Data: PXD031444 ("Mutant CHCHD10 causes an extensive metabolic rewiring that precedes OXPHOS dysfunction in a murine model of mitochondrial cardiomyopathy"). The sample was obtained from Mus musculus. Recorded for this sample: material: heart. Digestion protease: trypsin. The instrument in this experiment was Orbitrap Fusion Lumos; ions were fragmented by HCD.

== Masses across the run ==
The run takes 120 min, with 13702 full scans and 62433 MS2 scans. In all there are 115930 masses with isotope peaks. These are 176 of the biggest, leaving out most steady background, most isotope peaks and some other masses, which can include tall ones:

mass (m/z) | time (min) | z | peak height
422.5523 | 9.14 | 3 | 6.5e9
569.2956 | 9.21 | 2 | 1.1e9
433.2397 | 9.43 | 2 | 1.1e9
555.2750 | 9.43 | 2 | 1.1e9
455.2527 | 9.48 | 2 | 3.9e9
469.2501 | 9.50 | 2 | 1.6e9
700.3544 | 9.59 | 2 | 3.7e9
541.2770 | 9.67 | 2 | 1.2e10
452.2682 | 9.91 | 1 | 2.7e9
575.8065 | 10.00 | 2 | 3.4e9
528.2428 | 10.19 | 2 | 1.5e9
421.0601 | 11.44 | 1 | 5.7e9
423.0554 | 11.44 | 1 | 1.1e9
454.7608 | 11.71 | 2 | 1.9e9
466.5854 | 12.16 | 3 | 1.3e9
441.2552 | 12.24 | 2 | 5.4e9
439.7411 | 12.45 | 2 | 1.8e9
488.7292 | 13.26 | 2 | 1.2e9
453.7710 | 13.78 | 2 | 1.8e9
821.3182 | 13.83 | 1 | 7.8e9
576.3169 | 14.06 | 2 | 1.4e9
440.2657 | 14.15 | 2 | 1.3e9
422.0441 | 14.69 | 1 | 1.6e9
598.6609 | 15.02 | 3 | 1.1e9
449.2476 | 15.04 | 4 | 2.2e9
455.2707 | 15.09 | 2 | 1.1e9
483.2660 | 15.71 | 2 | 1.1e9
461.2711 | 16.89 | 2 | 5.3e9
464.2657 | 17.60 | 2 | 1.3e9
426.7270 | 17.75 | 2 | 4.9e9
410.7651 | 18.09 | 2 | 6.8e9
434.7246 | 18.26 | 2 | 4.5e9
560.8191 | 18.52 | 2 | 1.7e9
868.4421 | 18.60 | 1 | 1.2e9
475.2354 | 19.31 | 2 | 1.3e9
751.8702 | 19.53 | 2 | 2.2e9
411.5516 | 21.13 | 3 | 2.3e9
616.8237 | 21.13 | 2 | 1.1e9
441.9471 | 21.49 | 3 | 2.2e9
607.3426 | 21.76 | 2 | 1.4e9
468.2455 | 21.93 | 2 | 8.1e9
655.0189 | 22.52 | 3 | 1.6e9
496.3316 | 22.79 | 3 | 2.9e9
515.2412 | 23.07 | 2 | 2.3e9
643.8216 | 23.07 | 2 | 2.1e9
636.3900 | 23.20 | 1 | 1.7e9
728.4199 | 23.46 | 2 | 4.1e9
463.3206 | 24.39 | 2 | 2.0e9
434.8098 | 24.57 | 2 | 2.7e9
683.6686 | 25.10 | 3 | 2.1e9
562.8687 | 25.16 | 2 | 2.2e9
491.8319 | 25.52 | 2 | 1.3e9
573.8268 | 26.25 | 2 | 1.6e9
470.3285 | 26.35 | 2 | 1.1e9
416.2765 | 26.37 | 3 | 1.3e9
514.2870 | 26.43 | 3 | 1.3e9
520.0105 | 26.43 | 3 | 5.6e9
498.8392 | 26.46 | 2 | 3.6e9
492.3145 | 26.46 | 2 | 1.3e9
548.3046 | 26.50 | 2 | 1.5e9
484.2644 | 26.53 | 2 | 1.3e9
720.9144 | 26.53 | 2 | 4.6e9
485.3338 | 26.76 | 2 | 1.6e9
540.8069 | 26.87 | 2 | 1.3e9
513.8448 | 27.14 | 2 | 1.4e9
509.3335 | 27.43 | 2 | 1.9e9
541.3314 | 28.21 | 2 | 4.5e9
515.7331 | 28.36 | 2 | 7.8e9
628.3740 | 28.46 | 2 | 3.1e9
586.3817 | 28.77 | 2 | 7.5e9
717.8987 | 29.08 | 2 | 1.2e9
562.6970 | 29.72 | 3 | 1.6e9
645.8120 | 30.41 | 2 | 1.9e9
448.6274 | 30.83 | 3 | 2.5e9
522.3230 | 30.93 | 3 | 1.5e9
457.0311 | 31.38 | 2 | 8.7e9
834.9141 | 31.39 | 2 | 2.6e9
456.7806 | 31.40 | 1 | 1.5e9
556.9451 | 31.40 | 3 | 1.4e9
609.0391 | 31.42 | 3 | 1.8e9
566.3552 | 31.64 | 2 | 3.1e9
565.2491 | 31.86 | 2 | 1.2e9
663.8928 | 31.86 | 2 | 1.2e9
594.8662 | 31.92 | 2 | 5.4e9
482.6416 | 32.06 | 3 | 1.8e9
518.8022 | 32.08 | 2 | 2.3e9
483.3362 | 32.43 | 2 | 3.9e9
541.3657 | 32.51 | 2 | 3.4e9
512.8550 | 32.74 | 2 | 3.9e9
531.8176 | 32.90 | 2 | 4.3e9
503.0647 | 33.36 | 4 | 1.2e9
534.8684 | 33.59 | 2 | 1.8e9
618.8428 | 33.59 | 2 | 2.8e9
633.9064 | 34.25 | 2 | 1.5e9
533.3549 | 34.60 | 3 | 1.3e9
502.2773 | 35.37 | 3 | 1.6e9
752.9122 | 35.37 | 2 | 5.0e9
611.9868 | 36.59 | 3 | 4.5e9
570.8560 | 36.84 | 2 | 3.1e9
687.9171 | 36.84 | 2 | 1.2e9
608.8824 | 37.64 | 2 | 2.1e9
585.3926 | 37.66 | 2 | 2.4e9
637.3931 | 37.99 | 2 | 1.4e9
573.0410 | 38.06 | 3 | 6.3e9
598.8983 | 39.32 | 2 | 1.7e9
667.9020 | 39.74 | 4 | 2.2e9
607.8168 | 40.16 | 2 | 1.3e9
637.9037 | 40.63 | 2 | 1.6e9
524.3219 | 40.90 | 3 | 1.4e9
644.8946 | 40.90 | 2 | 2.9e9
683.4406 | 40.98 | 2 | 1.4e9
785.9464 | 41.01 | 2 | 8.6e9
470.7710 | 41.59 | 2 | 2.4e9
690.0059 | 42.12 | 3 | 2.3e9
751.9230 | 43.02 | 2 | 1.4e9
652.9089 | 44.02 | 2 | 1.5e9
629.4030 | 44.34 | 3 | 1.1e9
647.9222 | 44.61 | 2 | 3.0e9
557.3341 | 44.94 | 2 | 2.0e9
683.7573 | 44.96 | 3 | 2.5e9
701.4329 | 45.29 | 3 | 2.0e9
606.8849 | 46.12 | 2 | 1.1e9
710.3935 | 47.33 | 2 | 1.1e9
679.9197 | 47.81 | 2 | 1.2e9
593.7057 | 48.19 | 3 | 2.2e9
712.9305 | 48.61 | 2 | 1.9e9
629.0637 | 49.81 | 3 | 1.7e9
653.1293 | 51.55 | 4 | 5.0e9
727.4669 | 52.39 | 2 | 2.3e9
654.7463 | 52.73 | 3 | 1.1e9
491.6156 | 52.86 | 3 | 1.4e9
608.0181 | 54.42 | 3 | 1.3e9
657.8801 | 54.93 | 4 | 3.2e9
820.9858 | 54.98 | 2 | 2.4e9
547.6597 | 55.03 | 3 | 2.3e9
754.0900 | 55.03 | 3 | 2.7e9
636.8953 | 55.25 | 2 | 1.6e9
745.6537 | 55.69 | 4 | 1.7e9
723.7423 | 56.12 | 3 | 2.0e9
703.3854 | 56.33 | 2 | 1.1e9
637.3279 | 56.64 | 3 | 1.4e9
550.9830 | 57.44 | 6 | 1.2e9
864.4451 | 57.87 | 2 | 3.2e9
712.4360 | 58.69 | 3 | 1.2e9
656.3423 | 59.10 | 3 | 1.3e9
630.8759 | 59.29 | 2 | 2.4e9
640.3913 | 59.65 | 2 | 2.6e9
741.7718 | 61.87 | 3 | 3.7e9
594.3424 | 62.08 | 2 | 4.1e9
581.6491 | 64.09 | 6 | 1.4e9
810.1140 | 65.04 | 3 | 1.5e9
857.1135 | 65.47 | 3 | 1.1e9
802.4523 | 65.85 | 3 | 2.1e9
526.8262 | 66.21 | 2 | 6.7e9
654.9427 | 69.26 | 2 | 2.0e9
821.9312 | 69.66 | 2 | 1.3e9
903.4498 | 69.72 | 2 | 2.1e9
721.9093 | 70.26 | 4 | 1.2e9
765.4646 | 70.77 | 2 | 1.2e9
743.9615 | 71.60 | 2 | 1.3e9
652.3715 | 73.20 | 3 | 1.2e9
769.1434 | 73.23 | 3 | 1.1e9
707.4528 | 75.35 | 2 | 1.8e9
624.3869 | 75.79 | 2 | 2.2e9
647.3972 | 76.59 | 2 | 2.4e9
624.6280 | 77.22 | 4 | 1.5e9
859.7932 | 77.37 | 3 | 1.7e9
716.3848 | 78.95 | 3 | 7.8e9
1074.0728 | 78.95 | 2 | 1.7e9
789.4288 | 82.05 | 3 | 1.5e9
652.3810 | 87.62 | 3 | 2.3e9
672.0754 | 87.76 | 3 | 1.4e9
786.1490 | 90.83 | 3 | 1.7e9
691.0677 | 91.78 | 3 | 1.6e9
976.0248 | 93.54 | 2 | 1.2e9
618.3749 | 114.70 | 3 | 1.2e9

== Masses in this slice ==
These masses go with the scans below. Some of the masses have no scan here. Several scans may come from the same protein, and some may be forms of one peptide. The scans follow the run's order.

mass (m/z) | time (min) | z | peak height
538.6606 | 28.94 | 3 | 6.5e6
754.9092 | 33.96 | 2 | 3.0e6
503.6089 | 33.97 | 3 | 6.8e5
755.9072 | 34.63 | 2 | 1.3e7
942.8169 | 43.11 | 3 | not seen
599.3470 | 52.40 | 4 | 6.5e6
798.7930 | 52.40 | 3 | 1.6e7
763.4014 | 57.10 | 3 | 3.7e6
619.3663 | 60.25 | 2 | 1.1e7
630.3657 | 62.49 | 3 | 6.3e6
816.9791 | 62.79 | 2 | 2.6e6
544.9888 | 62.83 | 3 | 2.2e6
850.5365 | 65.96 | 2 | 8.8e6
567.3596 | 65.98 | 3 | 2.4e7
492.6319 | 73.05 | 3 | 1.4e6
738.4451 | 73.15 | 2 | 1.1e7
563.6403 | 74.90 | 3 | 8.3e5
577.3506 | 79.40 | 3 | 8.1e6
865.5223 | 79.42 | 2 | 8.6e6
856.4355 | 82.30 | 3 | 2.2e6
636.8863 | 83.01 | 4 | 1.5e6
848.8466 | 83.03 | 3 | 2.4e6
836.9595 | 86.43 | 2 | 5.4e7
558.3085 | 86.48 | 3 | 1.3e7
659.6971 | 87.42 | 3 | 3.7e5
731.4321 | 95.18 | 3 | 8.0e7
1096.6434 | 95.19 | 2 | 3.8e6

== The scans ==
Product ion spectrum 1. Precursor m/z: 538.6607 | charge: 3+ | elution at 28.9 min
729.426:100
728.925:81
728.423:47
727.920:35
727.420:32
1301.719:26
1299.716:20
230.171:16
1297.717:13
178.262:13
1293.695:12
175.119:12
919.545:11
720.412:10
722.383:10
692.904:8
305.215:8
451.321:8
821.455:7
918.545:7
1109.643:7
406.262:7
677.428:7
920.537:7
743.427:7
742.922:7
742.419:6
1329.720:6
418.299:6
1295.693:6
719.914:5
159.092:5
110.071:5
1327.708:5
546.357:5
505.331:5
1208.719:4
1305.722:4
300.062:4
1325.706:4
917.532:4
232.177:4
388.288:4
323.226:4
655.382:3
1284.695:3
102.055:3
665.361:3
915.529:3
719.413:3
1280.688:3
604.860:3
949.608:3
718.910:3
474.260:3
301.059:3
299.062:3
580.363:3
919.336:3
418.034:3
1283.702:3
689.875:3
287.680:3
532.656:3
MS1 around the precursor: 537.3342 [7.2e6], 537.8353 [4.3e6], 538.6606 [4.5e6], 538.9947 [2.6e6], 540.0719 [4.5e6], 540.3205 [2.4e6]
Fragment assignments:
mz,ion
175.119,y1
305.215,intact tag
406.262,b1
505.331,b2
532.656,parent-H2O³⁺
604.860,y8²⁺
665.361,b3
677.428,y3-NH3
722.383,b4
821.455,b5
949.608,y6
1109.643,y7
1208.719,y8
Best match: (tmtpro)-TVC(cam)GVVSK(tmtpro)R
ID confidence: 90%
Source protein: Hexokinase-1 (Hk1, P17710)

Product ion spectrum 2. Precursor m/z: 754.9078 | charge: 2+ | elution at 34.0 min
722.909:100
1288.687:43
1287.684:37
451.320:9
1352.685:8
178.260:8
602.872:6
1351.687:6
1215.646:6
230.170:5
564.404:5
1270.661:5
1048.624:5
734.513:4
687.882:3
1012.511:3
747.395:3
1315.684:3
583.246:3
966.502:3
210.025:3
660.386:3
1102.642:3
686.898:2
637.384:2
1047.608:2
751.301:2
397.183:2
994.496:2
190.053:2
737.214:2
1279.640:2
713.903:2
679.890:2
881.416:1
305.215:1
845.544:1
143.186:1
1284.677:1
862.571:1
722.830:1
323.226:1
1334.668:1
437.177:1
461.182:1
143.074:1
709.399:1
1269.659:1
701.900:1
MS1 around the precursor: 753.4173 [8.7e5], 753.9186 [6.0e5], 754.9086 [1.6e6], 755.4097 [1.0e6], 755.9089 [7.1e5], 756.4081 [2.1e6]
Fragment assignments:
mz,ion
190.053,b1
305.215,intact tag
397.183,b3-CH4SO
451.320,y1
461.182,b3
564.404,y2
583.246,b5-CH4SO
602.872,y8²⁺
660.386,y9²⁺
722.909,parent-CH4SO²⁺
734.513,y4
845.544,y5-NH3
862.571,y5
881.416,b8-CH4SO
994.496,b9-CH4SO
1048.624,y7
Best match: (ac)-M(ox)DRGEQGLLK(tmtpro)
ID confidence: 90%
Source protein: Isoform 2 of Tumor protein D52 (Tpd52, Q62393-2) (or a close relative)

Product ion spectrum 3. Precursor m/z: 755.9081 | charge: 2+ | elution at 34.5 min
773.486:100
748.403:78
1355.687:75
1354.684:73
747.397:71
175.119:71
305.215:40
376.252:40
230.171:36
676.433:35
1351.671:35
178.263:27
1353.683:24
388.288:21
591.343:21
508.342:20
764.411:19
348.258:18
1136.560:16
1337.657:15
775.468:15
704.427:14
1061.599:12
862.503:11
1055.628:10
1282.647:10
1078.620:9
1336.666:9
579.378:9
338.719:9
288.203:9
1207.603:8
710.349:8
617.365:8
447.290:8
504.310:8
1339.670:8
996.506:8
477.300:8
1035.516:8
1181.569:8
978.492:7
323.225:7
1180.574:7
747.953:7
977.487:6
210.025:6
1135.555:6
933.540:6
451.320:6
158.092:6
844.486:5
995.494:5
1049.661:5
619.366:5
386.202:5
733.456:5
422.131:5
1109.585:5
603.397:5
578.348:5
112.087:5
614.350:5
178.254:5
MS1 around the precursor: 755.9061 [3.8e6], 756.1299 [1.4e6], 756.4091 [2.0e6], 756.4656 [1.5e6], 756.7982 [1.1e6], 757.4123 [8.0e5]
Fragment assignments:
mz,ion
112.087,imm(R-NH3)
158.092,y1-NH3
175.119,y1
305.215,intact tag
348.258,a1
376.252,b1
386.202,y3-NH3
477.300,b2
578.348,b3
747.397,y7
764.411,b5
977.487,b8-H2O
978.492,b8-H2O 13C
995.494,b8
1135.555,y11
Best match: (tmtpro)-ATTADGSSILDR
ID confidence: 99%
Source protein: COP9 signalosome complex subunit 4 (Cops4, O88544)

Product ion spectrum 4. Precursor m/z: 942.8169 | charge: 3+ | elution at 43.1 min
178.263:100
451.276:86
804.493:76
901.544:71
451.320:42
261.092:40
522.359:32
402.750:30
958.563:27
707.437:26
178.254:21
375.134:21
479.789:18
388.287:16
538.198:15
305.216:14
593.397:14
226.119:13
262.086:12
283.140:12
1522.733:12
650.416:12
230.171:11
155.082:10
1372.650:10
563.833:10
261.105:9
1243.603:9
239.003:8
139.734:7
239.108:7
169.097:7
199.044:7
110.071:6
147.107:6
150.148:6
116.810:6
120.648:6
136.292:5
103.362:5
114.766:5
Fragment assignments:
mz,ion
155.082,internal GP
169.097,internal PA
226.119,internal GPA
261.092,b2
262.086,internal M(ox)N
283.140,internal GGPA
305.216,intact tag
375.134,b3
402.750,y6²⁺
451.276,y7²⁺
451.320,y1
479.789,y8²⁺
522.359,y2
538.198,b4
563.833,y10²⁺
593.397,y3
650.416,y4
707.437,y5
804.493,y6
901.544,y7
958.563,y8
1243.603,b8
1372.650,b9
1522.733,b11-CH4SO
Best match: (ac)-AM(ox)NYSAK(tmtpro)DEVDGGPAGPPGGAAK(tmtpro)
ID confidence: 99%
Source protein: Cell cycle control protein 50A (Tmem30a, Q8VEK0)

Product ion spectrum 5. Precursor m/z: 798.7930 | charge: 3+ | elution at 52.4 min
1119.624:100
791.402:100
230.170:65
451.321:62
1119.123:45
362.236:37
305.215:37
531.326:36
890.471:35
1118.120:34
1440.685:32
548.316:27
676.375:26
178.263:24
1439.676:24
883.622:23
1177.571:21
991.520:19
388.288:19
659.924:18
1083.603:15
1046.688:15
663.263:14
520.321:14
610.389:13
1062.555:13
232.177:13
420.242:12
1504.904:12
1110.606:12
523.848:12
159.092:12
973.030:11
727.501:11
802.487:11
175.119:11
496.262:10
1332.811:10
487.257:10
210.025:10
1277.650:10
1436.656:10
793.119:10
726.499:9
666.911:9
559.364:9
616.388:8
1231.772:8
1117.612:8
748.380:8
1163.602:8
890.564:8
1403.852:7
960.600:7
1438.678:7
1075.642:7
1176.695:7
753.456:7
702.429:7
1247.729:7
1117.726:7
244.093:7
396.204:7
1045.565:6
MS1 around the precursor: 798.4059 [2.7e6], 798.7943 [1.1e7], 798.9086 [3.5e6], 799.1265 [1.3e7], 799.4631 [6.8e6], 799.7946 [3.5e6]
Fragment assignments:
mz,ion
159.092,imm(W)
244.093,internal QD
305.215,intact tag
362.236,b1
451.321,y1
520.321,a2
523.848,y3²⁺
548.316,b2
559.364,y4²⁺
616.388,y5²⁺
666.911,y6²⁺
676.375,b3
702.429,y7²⁺
791.402,b4
793.119,parent-NH3³⁺
802.487,y9²⁺
883.622,y2
890.471,b5
991.520,b6
1046.688,y3
1062.555,b7
1117.726,y4
1163.602,b8
1231.772,y5
1277.650,b9
1332.811,y6
1403.852,y7
1504.904,y8
Best match: (tmtpro)-GWQDVTATNAYK(tmtpro)K(tmtpro)
ID confidence: 99%
Source protein: Isoform 2 of Tumor protein D52 (Tpd52, Q62393-2) (or a close relative)

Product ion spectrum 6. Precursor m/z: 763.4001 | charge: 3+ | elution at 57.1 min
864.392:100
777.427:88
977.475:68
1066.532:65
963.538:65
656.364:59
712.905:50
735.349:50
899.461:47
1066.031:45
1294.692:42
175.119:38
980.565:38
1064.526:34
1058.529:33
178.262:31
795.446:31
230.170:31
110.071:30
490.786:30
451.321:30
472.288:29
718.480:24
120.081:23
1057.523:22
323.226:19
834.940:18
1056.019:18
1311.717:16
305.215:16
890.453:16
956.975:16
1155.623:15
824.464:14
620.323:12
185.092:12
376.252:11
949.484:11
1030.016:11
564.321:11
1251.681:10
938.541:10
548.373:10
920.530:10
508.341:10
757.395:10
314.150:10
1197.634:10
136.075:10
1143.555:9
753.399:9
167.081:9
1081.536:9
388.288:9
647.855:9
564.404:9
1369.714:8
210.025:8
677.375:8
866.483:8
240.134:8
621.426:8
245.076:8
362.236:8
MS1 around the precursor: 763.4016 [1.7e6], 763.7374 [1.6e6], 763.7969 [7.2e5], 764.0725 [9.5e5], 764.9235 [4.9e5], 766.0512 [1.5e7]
Fragment assignments:
mz,ion
120.081,imm(F)
167.081,internal PS-H2O
175.119,y1
185.092,internal PS
245.076,internal DE
305.215,intact tag
376.252,b1
472.288,y4
490.786,y9²⁺
564.321,y10²⁺
620.323,b3
647.855,y12-NH3²⁺
656.364,y12²⁺
712.905,y13²⁺
735.349,b4
757.395,parent-H2O³⁺
777.427,y14²⁺
795.446,y7-NH3
834.940,y15²⁺
864.392,b5
866.483,y8-NH3
890.453,y16-H2O²⁺
899.461,y16²⁺
949.484,a6
956.975,y17²⁺
963.538,y9-NH3
977.475,b6
980.565,y9
1143.555,b8-H2O
1197.634,y11-NH3
1294.692,y12-NH3
1311.717,y12
Best match: (tmtpro)-ADEDELPSFPAPSRPLSR
ID confidence: 99%
Source protein: Protoheme IX farnesyltransferase, mitochondrial (Cox10, Q8CFY5)

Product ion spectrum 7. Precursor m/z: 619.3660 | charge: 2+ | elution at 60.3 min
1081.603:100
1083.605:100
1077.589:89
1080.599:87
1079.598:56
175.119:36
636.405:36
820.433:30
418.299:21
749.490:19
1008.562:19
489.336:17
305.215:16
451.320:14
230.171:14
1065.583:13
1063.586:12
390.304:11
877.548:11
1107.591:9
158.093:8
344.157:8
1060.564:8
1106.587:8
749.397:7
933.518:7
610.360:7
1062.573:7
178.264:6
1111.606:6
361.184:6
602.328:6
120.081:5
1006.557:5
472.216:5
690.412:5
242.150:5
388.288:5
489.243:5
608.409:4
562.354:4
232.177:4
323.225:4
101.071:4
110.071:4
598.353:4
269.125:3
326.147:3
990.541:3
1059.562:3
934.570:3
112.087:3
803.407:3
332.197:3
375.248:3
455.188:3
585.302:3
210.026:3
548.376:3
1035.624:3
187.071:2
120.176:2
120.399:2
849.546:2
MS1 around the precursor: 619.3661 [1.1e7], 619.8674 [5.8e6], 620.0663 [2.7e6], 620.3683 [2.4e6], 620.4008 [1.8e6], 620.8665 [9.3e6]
Fragment assignments:
mz,ion
101.071,imm(Q)
112.087,imm(R-NH3)
120.081,imm(F)
158.093,y1-NH3
175.119,y1
305.215,intact tag
332.197,internal AFL
344.157,y3-NH3
361.184,y3
390.304,a1
418.299,b1
472.216,y4-NH3
489.243,y4
489.336,b2
585.302,y5-NH3
602.328,y5
608.409,a3
610.360,parent-H2O²⁺
636.405,b3
749.397,y6
749.490,b4
803.407,y7-NH3
820.433,y7
877.548,b5
934.570,b6
Best match: (tmtpro)-IAFLQGER
ID confidence: 99%
Source protein: Striatin (Strn, O55106) (or a close relative)

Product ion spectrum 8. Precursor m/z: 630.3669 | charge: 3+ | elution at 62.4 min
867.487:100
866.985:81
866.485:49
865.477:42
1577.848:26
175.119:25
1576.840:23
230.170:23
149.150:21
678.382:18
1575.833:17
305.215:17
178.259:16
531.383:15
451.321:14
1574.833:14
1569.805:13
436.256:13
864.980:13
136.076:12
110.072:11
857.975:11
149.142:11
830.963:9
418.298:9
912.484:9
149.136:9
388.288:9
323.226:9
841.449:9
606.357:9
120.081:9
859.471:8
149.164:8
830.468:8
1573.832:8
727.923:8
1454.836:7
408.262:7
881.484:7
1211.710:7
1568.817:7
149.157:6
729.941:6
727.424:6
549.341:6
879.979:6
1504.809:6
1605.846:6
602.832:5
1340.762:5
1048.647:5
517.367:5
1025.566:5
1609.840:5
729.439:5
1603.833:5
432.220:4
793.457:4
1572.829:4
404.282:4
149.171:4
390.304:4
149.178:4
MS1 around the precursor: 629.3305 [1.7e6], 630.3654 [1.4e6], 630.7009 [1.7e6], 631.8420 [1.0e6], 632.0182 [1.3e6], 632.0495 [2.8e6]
Fragment assignments:
mz,ion
136.076,imm(Y)
175.119,y1
305.215,intact tag
408.262,a1
432.220,y3
436.256,b1
549.341,b2
606.357,y7²⁺
678.382,b3
727.424,y9²⁺
727.923,y9²⁺ 13C
729.439,b7²⁺
729.941,b7²⁺ 13C
841.449,b4
912.484,b5
1025.566,b6
1048.647,y6
1211.710,y7
1340.762,y8
Best match: (tmtpro)-MLEYALK(tmtpro)QER
ID confidence: 99%
Source protein: Striatin (Strn, O55106) (or a close relative)

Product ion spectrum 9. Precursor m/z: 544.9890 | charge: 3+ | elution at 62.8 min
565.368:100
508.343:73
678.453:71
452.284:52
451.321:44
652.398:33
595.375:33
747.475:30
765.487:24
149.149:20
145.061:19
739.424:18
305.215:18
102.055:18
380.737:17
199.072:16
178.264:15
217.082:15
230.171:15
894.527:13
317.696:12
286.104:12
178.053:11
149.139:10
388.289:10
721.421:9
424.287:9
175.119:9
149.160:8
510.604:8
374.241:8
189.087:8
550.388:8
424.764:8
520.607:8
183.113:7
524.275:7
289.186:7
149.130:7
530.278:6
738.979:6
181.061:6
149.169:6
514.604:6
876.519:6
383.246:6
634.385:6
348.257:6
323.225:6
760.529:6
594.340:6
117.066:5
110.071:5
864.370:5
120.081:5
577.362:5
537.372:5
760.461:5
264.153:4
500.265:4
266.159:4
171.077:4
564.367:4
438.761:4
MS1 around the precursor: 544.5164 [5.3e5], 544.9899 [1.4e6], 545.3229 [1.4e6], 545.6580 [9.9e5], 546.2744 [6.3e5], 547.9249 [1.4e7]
Fragment assignments:
mz,ion
102.055,imm(E)
117.066,internal SG-CO
120.081,imm(F)
145.061,internal SG
189.087,internal SE-CO
199.072,internal SE-H2O
217.082,internal SE
289.186,y3-H2O²⁺
305.215,intact tag
317.696,y4-H2O²⁺
424.287,a1
451.321,y1
452.284,b1
508.343,y2
537.372,a2
565.368,b2
577.362,y3-H2O
595.375,y3
634.385,y4-H2O
652.398,y4
678.453,b3
721.421,y5-H2O
739.424,y5
747.475,b4-H2O
765.487,b4
876.519,b5-H2O
894.527,b5
Best match: (tmtpro)-FLLSESGSGK(tmtpro)
ID confidence: 99%
Source protein: Hexokinase-1 (Hk1, P17710)

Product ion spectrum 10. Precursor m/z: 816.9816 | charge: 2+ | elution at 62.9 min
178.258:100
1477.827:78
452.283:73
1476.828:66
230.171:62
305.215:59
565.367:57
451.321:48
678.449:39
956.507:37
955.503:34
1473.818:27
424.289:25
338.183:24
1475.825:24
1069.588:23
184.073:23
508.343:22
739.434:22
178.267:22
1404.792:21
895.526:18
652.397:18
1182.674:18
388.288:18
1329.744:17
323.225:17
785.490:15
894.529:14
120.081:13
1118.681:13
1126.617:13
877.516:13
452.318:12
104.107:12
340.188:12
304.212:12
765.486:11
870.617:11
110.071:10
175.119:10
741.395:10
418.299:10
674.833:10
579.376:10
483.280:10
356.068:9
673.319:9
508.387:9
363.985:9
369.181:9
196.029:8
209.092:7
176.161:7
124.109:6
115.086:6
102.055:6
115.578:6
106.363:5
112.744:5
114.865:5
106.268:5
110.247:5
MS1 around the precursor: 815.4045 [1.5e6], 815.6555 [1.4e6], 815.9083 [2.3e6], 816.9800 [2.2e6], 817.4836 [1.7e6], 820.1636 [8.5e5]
The same neutral mass as scan 9, in a different charge state and at about the same time. Recurring here: that scan's b2, b3, b4, b5, y1, y2, y4 and y5.
Fragment assignments:
mz,ion
102.055,imm(E)
120.081,imm(F)
305.215,intact tag
424.289,a1
451.321,y1
452.283,b1
508.343,y2
565.367,b2
652.397,y4
678.449,b3
739.434,y5
765.486,b4
894.529,b5
955.503,y7
956.507,y7 13C
Best match: (tmtpro)-FLLSESGSGK(tmtpro)
ID confidence: 99%
Source protein: Hexokinase-1 (Hk1, P17710)

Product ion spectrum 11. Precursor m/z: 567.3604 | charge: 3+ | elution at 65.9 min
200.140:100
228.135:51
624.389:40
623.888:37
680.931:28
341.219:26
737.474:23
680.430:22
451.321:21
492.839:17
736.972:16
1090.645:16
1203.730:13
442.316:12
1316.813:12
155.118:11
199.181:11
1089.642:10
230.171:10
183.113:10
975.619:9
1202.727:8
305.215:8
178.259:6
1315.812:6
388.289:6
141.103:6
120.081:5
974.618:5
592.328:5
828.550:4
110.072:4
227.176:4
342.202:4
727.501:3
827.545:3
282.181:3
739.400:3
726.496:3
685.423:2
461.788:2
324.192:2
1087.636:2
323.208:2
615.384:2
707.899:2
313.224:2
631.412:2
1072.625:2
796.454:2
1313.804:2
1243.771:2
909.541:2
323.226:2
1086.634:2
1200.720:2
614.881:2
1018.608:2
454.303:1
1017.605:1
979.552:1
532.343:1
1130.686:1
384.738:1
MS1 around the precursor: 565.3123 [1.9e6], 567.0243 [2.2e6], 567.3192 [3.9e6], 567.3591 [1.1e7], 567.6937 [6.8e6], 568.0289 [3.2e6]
Fragment assignments:
mz,ion
120.081,imm(F)
199.181,internal IL-CO
200.140,a2
227.176,internal IL
228.135,b2
305.215,intact tag
313.224,a3
323.208,b3-H2O
324.192,b3-NH3
341.219,b3
342.202,internal LID
442.316,y2²⁺
451.321,y1
454.303,b4
492.839,y3²⁺
614.881,y5-H2O²⁺
615.384,y5-H2O²⁺ 13C
623.888,y5²⁺
624.389,y5²⁺ 13C
680.430,y6²⁺
680.931,y6²⁺ 13C
736.972,y7²⁺
737.474,y7²⁺ 13C
796.454,internal DFTK(tmtpro)
Best match: NILIDFTK(tmtpro)K(tmtpro)
ID confidence: 99%
Source protein: Hexokinase-1 (Hk1, P17710)

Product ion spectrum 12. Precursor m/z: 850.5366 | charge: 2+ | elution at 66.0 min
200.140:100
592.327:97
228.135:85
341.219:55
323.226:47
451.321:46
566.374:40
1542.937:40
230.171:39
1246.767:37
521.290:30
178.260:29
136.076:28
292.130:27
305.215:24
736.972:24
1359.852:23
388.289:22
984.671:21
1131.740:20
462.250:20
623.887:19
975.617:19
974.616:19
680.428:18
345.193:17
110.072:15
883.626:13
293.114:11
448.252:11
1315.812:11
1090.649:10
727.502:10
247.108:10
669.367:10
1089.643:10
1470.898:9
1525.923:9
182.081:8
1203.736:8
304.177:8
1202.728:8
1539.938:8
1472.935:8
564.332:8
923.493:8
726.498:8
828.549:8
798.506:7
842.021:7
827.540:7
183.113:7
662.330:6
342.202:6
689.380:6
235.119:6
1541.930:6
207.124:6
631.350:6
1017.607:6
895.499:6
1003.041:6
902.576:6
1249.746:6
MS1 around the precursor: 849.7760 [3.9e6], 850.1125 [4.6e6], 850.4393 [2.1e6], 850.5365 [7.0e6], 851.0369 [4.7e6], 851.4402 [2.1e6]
Same neutral mass as scan 11, at another charge and at about the same time. The peaks in common include that scan's b2, b3, y1, y5²⁺, y6²⁺ and y7²⁺.
Fragment assignments:
mz,ion
200.140,a2
228.135,b2
305.215,intact tag
341.219,b3
342.202,internal LID
451.321,y1
566.374,y4²⁺
623.887,y5²⁺
680.428,y6²⁺
736.972,y7²⁺
842.021,parent-NH3²⁺
883.626,y2
984.671,y3
1131.740,y4
1246.767,y5
1249.746,b8
1359.852,y6
1472.935,y7
Best match: NILIDFTK(tmtpro)K(tmtpro)
ID confidence: 99%
Source protein: Hexokinase-1 (Hk1, P17710)

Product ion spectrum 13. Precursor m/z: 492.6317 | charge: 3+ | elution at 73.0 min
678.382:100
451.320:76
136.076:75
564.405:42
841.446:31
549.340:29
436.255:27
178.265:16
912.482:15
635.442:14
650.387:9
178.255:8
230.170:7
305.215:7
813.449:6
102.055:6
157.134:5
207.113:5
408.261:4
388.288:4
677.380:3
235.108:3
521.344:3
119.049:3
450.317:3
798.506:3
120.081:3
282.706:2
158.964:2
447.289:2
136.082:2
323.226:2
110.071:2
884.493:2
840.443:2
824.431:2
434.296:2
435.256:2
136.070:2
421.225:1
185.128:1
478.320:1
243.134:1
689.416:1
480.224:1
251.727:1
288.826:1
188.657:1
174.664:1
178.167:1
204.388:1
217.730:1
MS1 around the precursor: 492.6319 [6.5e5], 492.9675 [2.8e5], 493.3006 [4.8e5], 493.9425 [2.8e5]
Compared with scan 8, the neutral mass is about 413.21 Da lighter. Shared peaks include that scan's b1, b2, b3, b4 and b5. Shifted by that mass: scan 8's y6 to 635.442 (y3 here), y7 to 798.506 (y4 here).
Fragment assignments:
mz,ion
102.055,imm(E)
136.076,imm(Y)
157.134,internal AL-CO
185.128,internal AL
207.113,internal YA-CO
235.108,internal YA
243.134,internal LE
282.706,y2²⁺
305.215,intact tag
408.261,a1
434.296,y1-NH3
436.255,b1
451.320,y1
521.344,a2
549.340,b2
564.405,y2
635.442,y3
650.387,a3
678.382,b3
798.506,y4
813.449,a4
841.446,b4
884.493,a5
912.482,b5
Best match: (tmtpro)-MLEYALK(tmtpro)
ID confidence: 99%
Source protein: Striatin (Strn, O55106) (or a close relative)

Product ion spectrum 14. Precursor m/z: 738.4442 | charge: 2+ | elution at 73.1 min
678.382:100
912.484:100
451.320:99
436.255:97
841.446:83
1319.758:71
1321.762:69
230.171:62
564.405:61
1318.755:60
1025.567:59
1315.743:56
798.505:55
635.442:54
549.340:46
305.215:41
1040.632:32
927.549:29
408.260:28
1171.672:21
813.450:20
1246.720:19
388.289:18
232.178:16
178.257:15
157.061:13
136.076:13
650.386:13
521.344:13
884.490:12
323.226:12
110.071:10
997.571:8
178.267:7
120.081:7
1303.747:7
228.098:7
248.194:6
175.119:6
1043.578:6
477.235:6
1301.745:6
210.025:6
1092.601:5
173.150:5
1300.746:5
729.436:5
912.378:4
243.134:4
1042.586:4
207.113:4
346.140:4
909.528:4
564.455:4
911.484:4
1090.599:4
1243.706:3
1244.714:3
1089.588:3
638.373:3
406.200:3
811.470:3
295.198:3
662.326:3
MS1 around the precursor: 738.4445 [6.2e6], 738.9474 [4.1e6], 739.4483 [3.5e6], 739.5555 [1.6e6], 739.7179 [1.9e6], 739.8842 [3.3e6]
The same neutral mass as scan 13, at another charge and at about the same time. Shared peaks include that scan's b2, b3, b4, b5, y1, y2, y3 and y4.
Fragment assignments:
mz,ion
136.076,imm(Y)
243.134,internal LE
305.215,intact tag
406.200,internal LEY
408.260,a1
436.255,b1
451.320,y1
477.235,internal LEYA
521.344,a2
549.340,b2
564.405,y2
635.442,y3
650.386,a3
678.382,b3
729.436,parent-H2O²⁺
798.505,y4
813.450,a4
841.446,b4
884.490,a5
912.484,b5
927.549,y5
997.571,a6
1025.567,b6
1040.632,y6
Best match: (tmtpro)-MLEYALK(tmtpro)
ID confidence: 99%
Source protein: Striatin (Strn, O55106) (or a close relative)

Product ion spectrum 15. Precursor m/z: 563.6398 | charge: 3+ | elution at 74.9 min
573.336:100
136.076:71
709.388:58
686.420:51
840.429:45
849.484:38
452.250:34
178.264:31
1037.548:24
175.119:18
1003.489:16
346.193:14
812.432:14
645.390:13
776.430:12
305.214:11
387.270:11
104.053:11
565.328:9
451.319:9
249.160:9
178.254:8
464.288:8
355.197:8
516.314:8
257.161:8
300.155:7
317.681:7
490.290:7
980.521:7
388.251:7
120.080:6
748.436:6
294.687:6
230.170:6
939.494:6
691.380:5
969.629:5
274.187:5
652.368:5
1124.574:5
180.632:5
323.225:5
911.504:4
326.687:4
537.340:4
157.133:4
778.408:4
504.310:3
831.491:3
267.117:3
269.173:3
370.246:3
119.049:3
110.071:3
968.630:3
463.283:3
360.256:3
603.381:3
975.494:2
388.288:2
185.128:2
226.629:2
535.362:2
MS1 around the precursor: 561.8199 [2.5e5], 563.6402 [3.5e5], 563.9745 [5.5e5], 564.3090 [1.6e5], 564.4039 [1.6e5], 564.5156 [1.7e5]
Fragment assignments:
mz,ion
104.053,imm(M)
136.076,imm(Y)
175.119,y1
257.161,y2-NH3
274.187,y2
300.155,internal LGE
305.214,intact tag
370.246,y3-NH3
387.270,y3
452.250,b1
516.314,y4
537.340,a2
565.328,b2
573.336,y5
645.390,b4-CH4SO
652.368,b3
686.420,y6
691.380,b4-H2O
709.388,b4
776.430,b5-CH4SO
812.432,a5
840.429,b5
849.484,y7
939.494,b6-CH4SO
975.494,a6
980.521,y8
1003.489,b6
1037.548,y9
1124.574,y10
Best match: (tmtpro)-M(ox)ISGMYLGEIVR
ID confidence: 99%
Source protein: Hexokinase-1 (Hk1, P17710) (or a close relative)

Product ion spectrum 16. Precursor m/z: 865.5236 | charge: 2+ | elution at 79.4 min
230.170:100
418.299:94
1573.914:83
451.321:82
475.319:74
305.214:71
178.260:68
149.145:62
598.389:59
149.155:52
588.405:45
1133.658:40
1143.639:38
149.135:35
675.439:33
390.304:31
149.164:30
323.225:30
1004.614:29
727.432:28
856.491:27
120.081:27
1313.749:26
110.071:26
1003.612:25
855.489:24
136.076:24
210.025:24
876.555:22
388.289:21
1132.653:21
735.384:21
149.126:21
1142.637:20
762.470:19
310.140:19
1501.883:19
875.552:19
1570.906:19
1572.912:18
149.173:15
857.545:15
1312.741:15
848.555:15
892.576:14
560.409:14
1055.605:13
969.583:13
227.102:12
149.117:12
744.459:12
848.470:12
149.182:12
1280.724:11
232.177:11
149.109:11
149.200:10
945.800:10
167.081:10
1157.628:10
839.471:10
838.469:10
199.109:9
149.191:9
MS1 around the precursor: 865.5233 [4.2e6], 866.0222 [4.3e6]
Fragment assignments:
mz,ion
120.081,imm(F)
305.214,intact tag
390.304,a1
418.299,b1
451.321,y1
475.319,b2
560.409,a3
588.405,b3
598.389,y2
675.439,b4
727.432,y3
744.459,b5-H2O
762.470,b5
838.469,y4-NH3
839.471,y4-NH3 13C
855.489,y4
857.545,b6-H2O
875.552,b6
1003.612,b7
1004.614,b7 13C
1055.605,y6
1132.653,b8
1142.637,y7
1312.741,y9
Best match: (tmtpro)-LGISSLQEFK(tmtpro)
ID confidence: 99%
Source protein: Isoform 2 of Tumor protein D52 (Tpd52, Q62393-2) (or a close relative)

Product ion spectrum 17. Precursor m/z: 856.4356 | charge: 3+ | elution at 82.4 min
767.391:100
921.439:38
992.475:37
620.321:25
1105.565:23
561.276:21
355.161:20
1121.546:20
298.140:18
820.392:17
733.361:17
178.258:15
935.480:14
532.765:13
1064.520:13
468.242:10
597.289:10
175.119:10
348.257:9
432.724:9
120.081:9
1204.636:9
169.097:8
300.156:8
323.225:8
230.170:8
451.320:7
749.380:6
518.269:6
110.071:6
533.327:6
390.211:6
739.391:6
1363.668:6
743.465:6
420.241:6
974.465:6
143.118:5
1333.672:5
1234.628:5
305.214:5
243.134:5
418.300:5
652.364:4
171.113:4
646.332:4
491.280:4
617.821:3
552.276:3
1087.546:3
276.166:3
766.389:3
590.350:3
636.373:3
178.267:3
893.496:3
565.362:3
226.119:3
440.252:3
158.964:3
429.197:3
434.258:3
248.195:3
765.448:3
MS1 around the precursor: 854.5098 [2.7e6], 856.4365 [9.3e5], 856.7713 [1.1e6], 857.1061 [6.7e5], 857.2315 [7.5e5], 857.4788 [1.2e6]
Fragment assignments:
mz,ion
120.081,imm(F)
143.118,internal GL-CO
169.097,internal PA
171.113,internal GL
175.119,y1
243.134,internal LE
298.140,internal PAE
300.156,internal EGL
305.214,intact tag
355.161,internal PAEG
390.211,y3
420.241,b1
429.197,internal EGLE
468.242,internal PAEGL
491.280,b2
518.269,y4
597.289,internal PAEGLE
620.321,b3
646.332,y5
733.361,y6
739.391,a4
749.380,b4-H2O
767.391,b4
820.392,y7
921.439,y8
935.480,b6
974.465,y9-H2O
992.475,y9
1064.520,b7
1087.546,y10-H2O
1105.565,y10
1121.546,b8
1204.636,y11
1234.628,b9
1333.672,y12
1363.668,b10
Best match: (tmtpro)-DAEFPAEGLEVLATSSQQSQR
ID confidence: 99%
Source protein: Protein prune homolog 2 (Prune2, Q52KR3)

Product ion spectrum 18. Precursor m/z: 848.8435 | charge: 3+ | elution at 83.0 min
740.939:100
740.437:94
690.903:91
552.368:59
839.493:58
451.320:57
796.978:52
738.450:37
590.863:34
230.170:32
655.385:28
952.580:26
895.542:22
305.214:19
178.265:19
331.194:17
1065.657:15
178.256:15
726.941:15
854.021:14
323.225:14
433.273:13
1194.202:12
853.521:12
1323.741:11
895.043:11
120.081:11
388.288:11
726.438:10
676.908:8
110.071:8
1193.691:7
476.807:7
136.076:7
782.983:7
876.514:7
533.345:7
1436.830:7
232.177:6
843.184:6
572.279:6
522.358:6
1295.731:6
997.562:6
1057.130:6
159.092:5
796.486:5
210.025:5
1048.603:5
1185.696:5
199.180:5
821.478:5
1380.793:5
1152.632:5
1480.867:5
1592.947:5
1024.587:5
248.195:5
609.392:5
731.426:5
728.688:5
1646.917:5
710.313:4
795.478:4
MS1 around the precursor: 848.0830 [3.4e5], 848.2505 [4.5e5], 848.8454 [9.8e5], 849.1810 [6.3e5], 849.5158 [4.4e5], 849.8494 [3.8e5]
Fragment assignments:
mz,ion
159.092,imm(W)
305.214,intact tag
433.273,b1
451.320,y1
476.807,b3²⁺
533.345,b4²⁺
552.368,y2
590.863,b5²⁺
655.385,b6²⁺
690.903,b7²⁺
731.426,b8-H2O²⁺
738.450,y3
740.437,b8²⁺
740.939,b8²⁺ 13C
796.978,b9²⁺
821.478,y4-H2O
839.493,y4
853.521,b10²⁺
854.021,b10²⁺ 13C
895.043,b11-H2O²⁺
895.542,b11-H2O²⁺ 13C
952.580,y5
1065.657,y6
1380.793,b7
1592.947,b9
Best match: (tmtpro)-QSK(tmtpro)IDEAVLITWTK(tmtpro)
ID confidence: 99%
Source protein: Hexokinase-1 (Hk1, P17710)

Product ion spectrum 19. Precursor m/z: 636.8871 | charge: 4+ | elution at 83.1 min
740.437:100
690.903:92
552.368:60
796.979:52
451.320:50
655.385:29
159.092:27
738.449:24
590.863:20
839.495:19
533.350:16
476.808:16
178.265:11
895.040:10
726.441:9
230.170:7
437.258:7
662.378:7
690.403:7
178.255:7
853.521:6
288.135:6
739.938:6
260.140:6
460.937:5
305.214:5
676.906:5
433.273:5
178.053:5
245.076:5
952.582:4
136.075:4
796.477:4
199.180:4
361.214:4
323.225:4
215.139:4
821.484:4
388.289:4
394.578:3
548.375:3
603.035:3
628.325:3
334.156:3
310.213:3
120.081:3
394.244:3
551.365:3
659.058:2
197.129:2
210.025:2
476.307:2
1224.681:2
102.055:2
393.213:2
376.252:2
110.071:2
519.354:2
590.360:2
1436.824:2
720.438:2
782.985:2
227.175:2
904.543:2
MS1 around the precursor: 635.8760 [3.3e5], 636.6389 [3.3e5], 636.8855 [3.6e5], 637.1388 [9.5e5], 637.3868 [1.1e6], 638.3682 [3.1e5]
Same neutral mass as scan 18, in a different charge state and at about the same time. Shared peaks include that scan's b8²⁺, b9²⁺, b10²⁺, y1, y2, y3, y4 and y5.
Fragment assignments:
mz,ion
102.055,imm(E)
159.092,imm(W)
197.129,internal IT-H2O
199.180,internal LI-CO
215.139,internal IT
227.175,internal LI
245.076,internal DE
260.140,internal TW-CO
288.135,internal TW
305.214,intact tag
361.214,y3-NH3²⁺
433.273,b1
451.320,y1
476.808,b3²⁺
533.350,b4²⁺
552.368,y2
590.863,b5²⁺
655.385,b6²⁺
690.903,b7²⁺
720.438,y3-H2O
738.449,y3
740.437,b8²⁺
796.979,b9²⁺
821.484,y4-H2O
839.495,y4
853.521,b10²⁺
895.040,b11-H2O²⁺
952.582,y5
Best match: (tmtpro)-QSK(tmtpro)IDEAVLITWTK(tmtpro)
ID confidence: 99%
Source protein: Hexokinase-1 (Hk1, P17710)

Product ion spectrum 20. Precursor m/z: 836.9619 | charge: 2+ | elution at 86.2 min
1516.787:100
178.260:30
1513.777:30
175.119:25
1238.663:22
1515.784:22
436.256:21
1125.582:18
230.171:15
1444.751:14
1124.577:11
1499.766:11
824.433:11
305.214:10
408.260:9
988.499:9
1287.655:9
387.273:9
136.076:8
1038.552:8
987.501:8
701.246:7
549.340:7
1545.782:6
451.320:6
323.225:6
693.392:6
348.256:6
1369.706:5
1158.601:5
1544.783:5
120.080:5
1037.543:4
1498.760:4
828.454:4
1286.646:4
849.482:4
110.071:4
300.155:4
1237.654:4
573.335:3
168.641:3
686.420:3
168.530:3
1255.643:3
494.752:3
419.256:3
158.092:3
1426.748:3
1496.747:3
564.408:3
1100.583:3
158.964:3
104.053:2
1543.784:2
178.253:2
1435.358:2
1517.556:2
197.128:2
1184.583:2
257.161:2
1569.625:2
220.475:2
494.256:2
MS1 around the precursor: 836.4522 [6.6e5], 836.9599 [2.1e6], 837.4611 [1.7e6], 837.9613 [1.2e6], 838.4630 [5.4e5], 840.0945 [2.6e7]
Compared with scan 15, the neutral mass is about 15.99 Da lighter. The peaks in common include that scan's y1, y3, y5, y6, y7, y9 and y10. Shifted by that mass: scan 15's b1 to 436.256, b2 to 549.340, b4 to 693.392, b5 to 824.433, b6 to 987.501.
Fragment assignments:
mz,ion
104.053,imm(M)
136.076,imm(Y)
158.092,y1-NH3
175.119,y1
257.161,y2-NH3
300.155,internal LGE
305.214,intact tag
387.273,y3
408.260,a1
436.256,b1
549.340,b2
573.335,y5
686.420,y6
693.392,b4
824.433,b5
828.454,parent-NH3²⁺
849.482,y7
987.501,b6
988.499,b6 13C
1037.543,y9
1100.583,b7
1124.577,y10
1237.654,y11
1286.646,b9
Best match: (tmtpro)-MISGMYLGEIVR
ID confidence: 99%
Source protein: Hexokinase-1 (Hk1, P17710) (or a close relative)

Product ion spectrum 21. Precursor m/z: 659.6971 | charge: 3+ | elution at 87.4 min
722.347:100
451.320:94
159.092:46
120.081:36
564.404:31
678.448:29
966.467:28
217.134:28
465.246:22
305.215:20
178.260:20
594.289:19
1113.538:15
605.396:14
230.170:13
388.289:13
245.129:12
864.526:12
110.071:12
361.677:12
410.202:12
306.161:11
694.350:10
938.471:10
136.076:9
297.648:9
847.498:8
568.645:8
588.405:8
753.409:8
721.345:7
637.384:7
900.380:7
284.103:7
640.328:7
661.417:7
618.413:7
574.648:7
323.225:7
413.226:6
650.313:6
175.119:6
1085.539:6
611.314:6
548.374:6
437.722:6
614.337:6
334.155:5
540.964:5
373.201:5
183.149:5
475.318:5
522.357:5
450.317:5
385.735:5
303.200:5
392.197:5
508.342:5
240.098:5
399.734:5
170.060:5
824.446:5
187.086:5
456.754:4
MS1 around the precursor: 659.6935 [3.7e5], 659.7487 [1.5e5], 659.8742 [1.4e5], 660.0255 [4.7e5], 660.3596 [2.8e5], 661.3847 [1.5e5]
Fragment assignments:
mz,ion
120.081,imm(F)
159.092,imm(W)
217.134,internal PF-CO
245.129,internal PF
305.215,intact tag
306.161,internal FW-CO
334.155,internal FW
392.197,internal PFF
451.320,y1
465.246,b1
564.404,y2
594.289,b2
661.417,y3-NH3
678.448,y3
694.350,a3
722.347,b3
847.498,y4-NH3
864.526,y4
938.471,a5
966.467,b5
1085.539,a6
1113.538,b6
Best match: (tmtpro)-C(cam)EQPFFWNIK(tmtpro)
ID confidence: 90%
Source protein: WD repeat and FYVE domain-containing protein 1 (Wdfy1, E9Q4P1)

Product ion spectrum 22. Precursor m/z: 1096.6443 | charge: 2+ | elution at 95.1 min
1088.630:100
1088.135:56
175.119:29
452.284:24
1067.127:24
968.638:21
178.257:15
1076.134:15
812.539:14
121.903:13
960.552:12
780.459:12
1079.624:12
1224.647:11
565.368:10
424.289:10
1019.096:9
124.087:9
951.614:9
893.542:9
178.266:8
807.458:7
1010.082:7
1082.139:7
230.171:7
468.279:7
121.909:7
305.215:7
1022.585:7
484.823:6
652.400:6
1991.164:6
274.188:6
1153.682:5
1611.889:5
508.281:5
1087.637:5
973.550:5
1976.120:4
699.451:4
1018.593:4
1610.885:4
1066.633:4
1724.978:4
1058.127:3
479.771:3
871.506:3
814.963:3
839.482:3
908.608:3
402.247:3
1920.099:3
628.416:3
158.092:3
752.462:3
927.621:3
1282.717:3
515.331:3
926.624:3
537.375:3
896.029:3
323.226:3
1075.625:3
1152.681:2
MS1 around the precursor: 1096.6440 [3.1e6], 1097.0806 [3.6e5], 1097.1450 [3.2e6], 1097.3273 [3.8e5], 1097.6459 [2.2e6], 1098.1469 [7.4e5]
Fragment assignments:
mz,ion
158.092,y1-NH3
175.119,y1
274.188,y2
305.215,intact tag
402.247,y3
424.289,a1
452.284,b1
484.823,y8²⁺
515.331,y4
537.375,a2
565.368,b2
628.416,y5
652.400,b3
699.451,y6
752.462,a4
780.459,b4
812.539,y7
839.482,b12²⁺
893.542,b5
896.029,b13²⁺
951.614,y8-NH3
968.638,y8
1022.585,b6
1066.633,y9-NH3
1087.637,parent-H2O²⁺
1088.135,parent-NH3²⁺
1088.630,parent-NH3²⁺ 13C
1152.681,y10-H2O
1224.647,b8
1282.717,y11-NH3
1610.885,y14-NH3
1611.889,y14-NH3 13C
Best match: (tmtpro)-FLSQIESDRLALLQVR
ID confidence: 99%
Source protein: Hexokinase-1 (Hk1, P17710) (or a close relative)

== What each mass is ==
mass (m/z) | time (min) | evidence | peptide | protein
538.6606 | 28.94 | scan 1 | (tmtpro)-TVC(cam)GVVSK(tmtpro)R | Hk1
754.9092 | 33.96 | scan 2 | (ac)-M(ox)DRGEQGLLK(tmtpro) | Tpd52 (or a close relative)
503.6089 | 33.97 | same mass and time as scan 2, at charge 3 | (ac)-M(ox)DRGEQGLLK(tmtpro) | Tpd52 (or a close relative)
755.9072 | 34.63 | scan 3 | (tmtpro)-ATTADGSSILDR | Cops4
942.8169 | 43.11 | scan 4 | (ac)-AM(ox)NYSAK(tmtpro)DEVDGGPAGPPGGAAK(tmtpro) | Tmem30a
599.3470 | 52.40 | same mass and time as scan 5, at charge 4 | (tmtpro)-GWQDVTATNAYK(tmtpro)K(tmtpro) | Tpd52 (or a close relative)
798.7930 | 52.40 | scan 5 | (tmtpro)-GWQDVTATNAYK(tmtpro)K(tmtpro) | Tpd52 (or a close relative)
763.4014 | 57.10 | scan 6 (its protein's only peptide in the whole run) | (tmtpro)-ADEDELPSFPAPSRPLSR | Cox10 (rests on one peptide)
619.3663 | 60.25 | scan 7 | (tmtpro)-IAFLQGER | Strn (or a close relative)
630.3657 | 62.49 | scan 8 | (tmtpro)-MLEYALK(tmtpro)QER | Strn (or a close relative)
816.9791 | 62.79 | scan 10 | (tmtpro)-FLLSESGSGK(tmtpro) | Hk1
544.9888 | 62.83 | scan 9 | (tmtpro)-FLLSESGSGK(tmtpro) | Hk1
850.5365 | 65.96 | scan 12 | NILIDFTK(tmtpro)K(tmtpro) | Hk1
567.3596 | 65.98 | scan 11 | NILIDFTK(tmtpro)K(tmtpro) | Hk1
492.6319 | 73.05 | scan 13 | (tmtpro)-MLEYALK(tmtpro) | Strn (or a close relative)
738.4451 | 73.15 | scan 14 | (tmtpro)-MLEYALK(tmtpro) | Strn (or a close relative)
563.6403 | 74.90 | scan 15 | (tmtpro)-M(ox)ISGMYLGEIVR | Hk1 (or a close relative)
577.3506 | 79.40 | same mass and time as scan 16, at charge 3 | (tmtpro)-LGISSLQEFK(tmtpro) | Tpd52 (or a close relative)
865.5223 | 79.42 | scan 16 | (tmtpro)-LGISSLQEFK(tmtpro) | Tpd52 (or a close relative)
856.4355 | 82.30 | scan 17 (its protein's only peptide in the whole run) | (tmtpro)-DAEFPAEGLEVLATSSQQSQR | Prune2 (rests on one peptide)
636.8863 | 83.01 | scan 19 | (tmtpro)-QSK(tmtpro)IDEAVLITWTK(tmtpro) | Hk1
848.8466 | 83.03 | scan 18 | (tmtpro)-QSK(tmtpro)IDEAVLITWTK(tmtpro) | Hk1
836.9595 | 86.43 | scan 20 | (tmtpro)-MISGMYLGEIVR | Hk1 (or a close relative)
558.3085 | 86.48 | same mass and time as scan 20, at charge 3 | (tmtpro)-MISGMYLGEIVR | Hk1 (or a close relative)
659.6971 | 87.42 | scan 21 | (tmtpro)-C(cam)EQPFFWNIK(tmtpro) | Wdfy1
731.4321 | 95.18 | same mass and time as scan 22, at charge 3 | (tmtpro)-FLSQIESDRLALLQVR | Hk1 (or a close relative)
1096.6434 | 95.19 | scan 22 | (tmtpro)-FLSQIESDRLALLQVR | Hk1 (or a close relative)

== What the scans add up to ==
- Scans 1, 9, 10, 11, 12, 15, 18, 19, 20 and 22: 6 peptides of Hexokinase-1 (Hk1, P17710). These scans cover residues 216-229, 498-507, 800-820, 842-857 and 877-885 of its 974 residues. 2 of the peptides could also come from a close relative.
- Scans 2, 5 and 16: 3 peptides of Isoform 2 of Tumor protein D52 (Tpd52, Q62393-2). These scans cover residues 1-10, 71-80 and 86-98 of its 185 residues. Each could also come from a close relative.
- Scans 7, 8, 13 and 14: 3 peptides of Striatin (Strn, O55106). These scans cover residues 81-88 and 104-113 of its 780 residues. Each could also come from a close relative.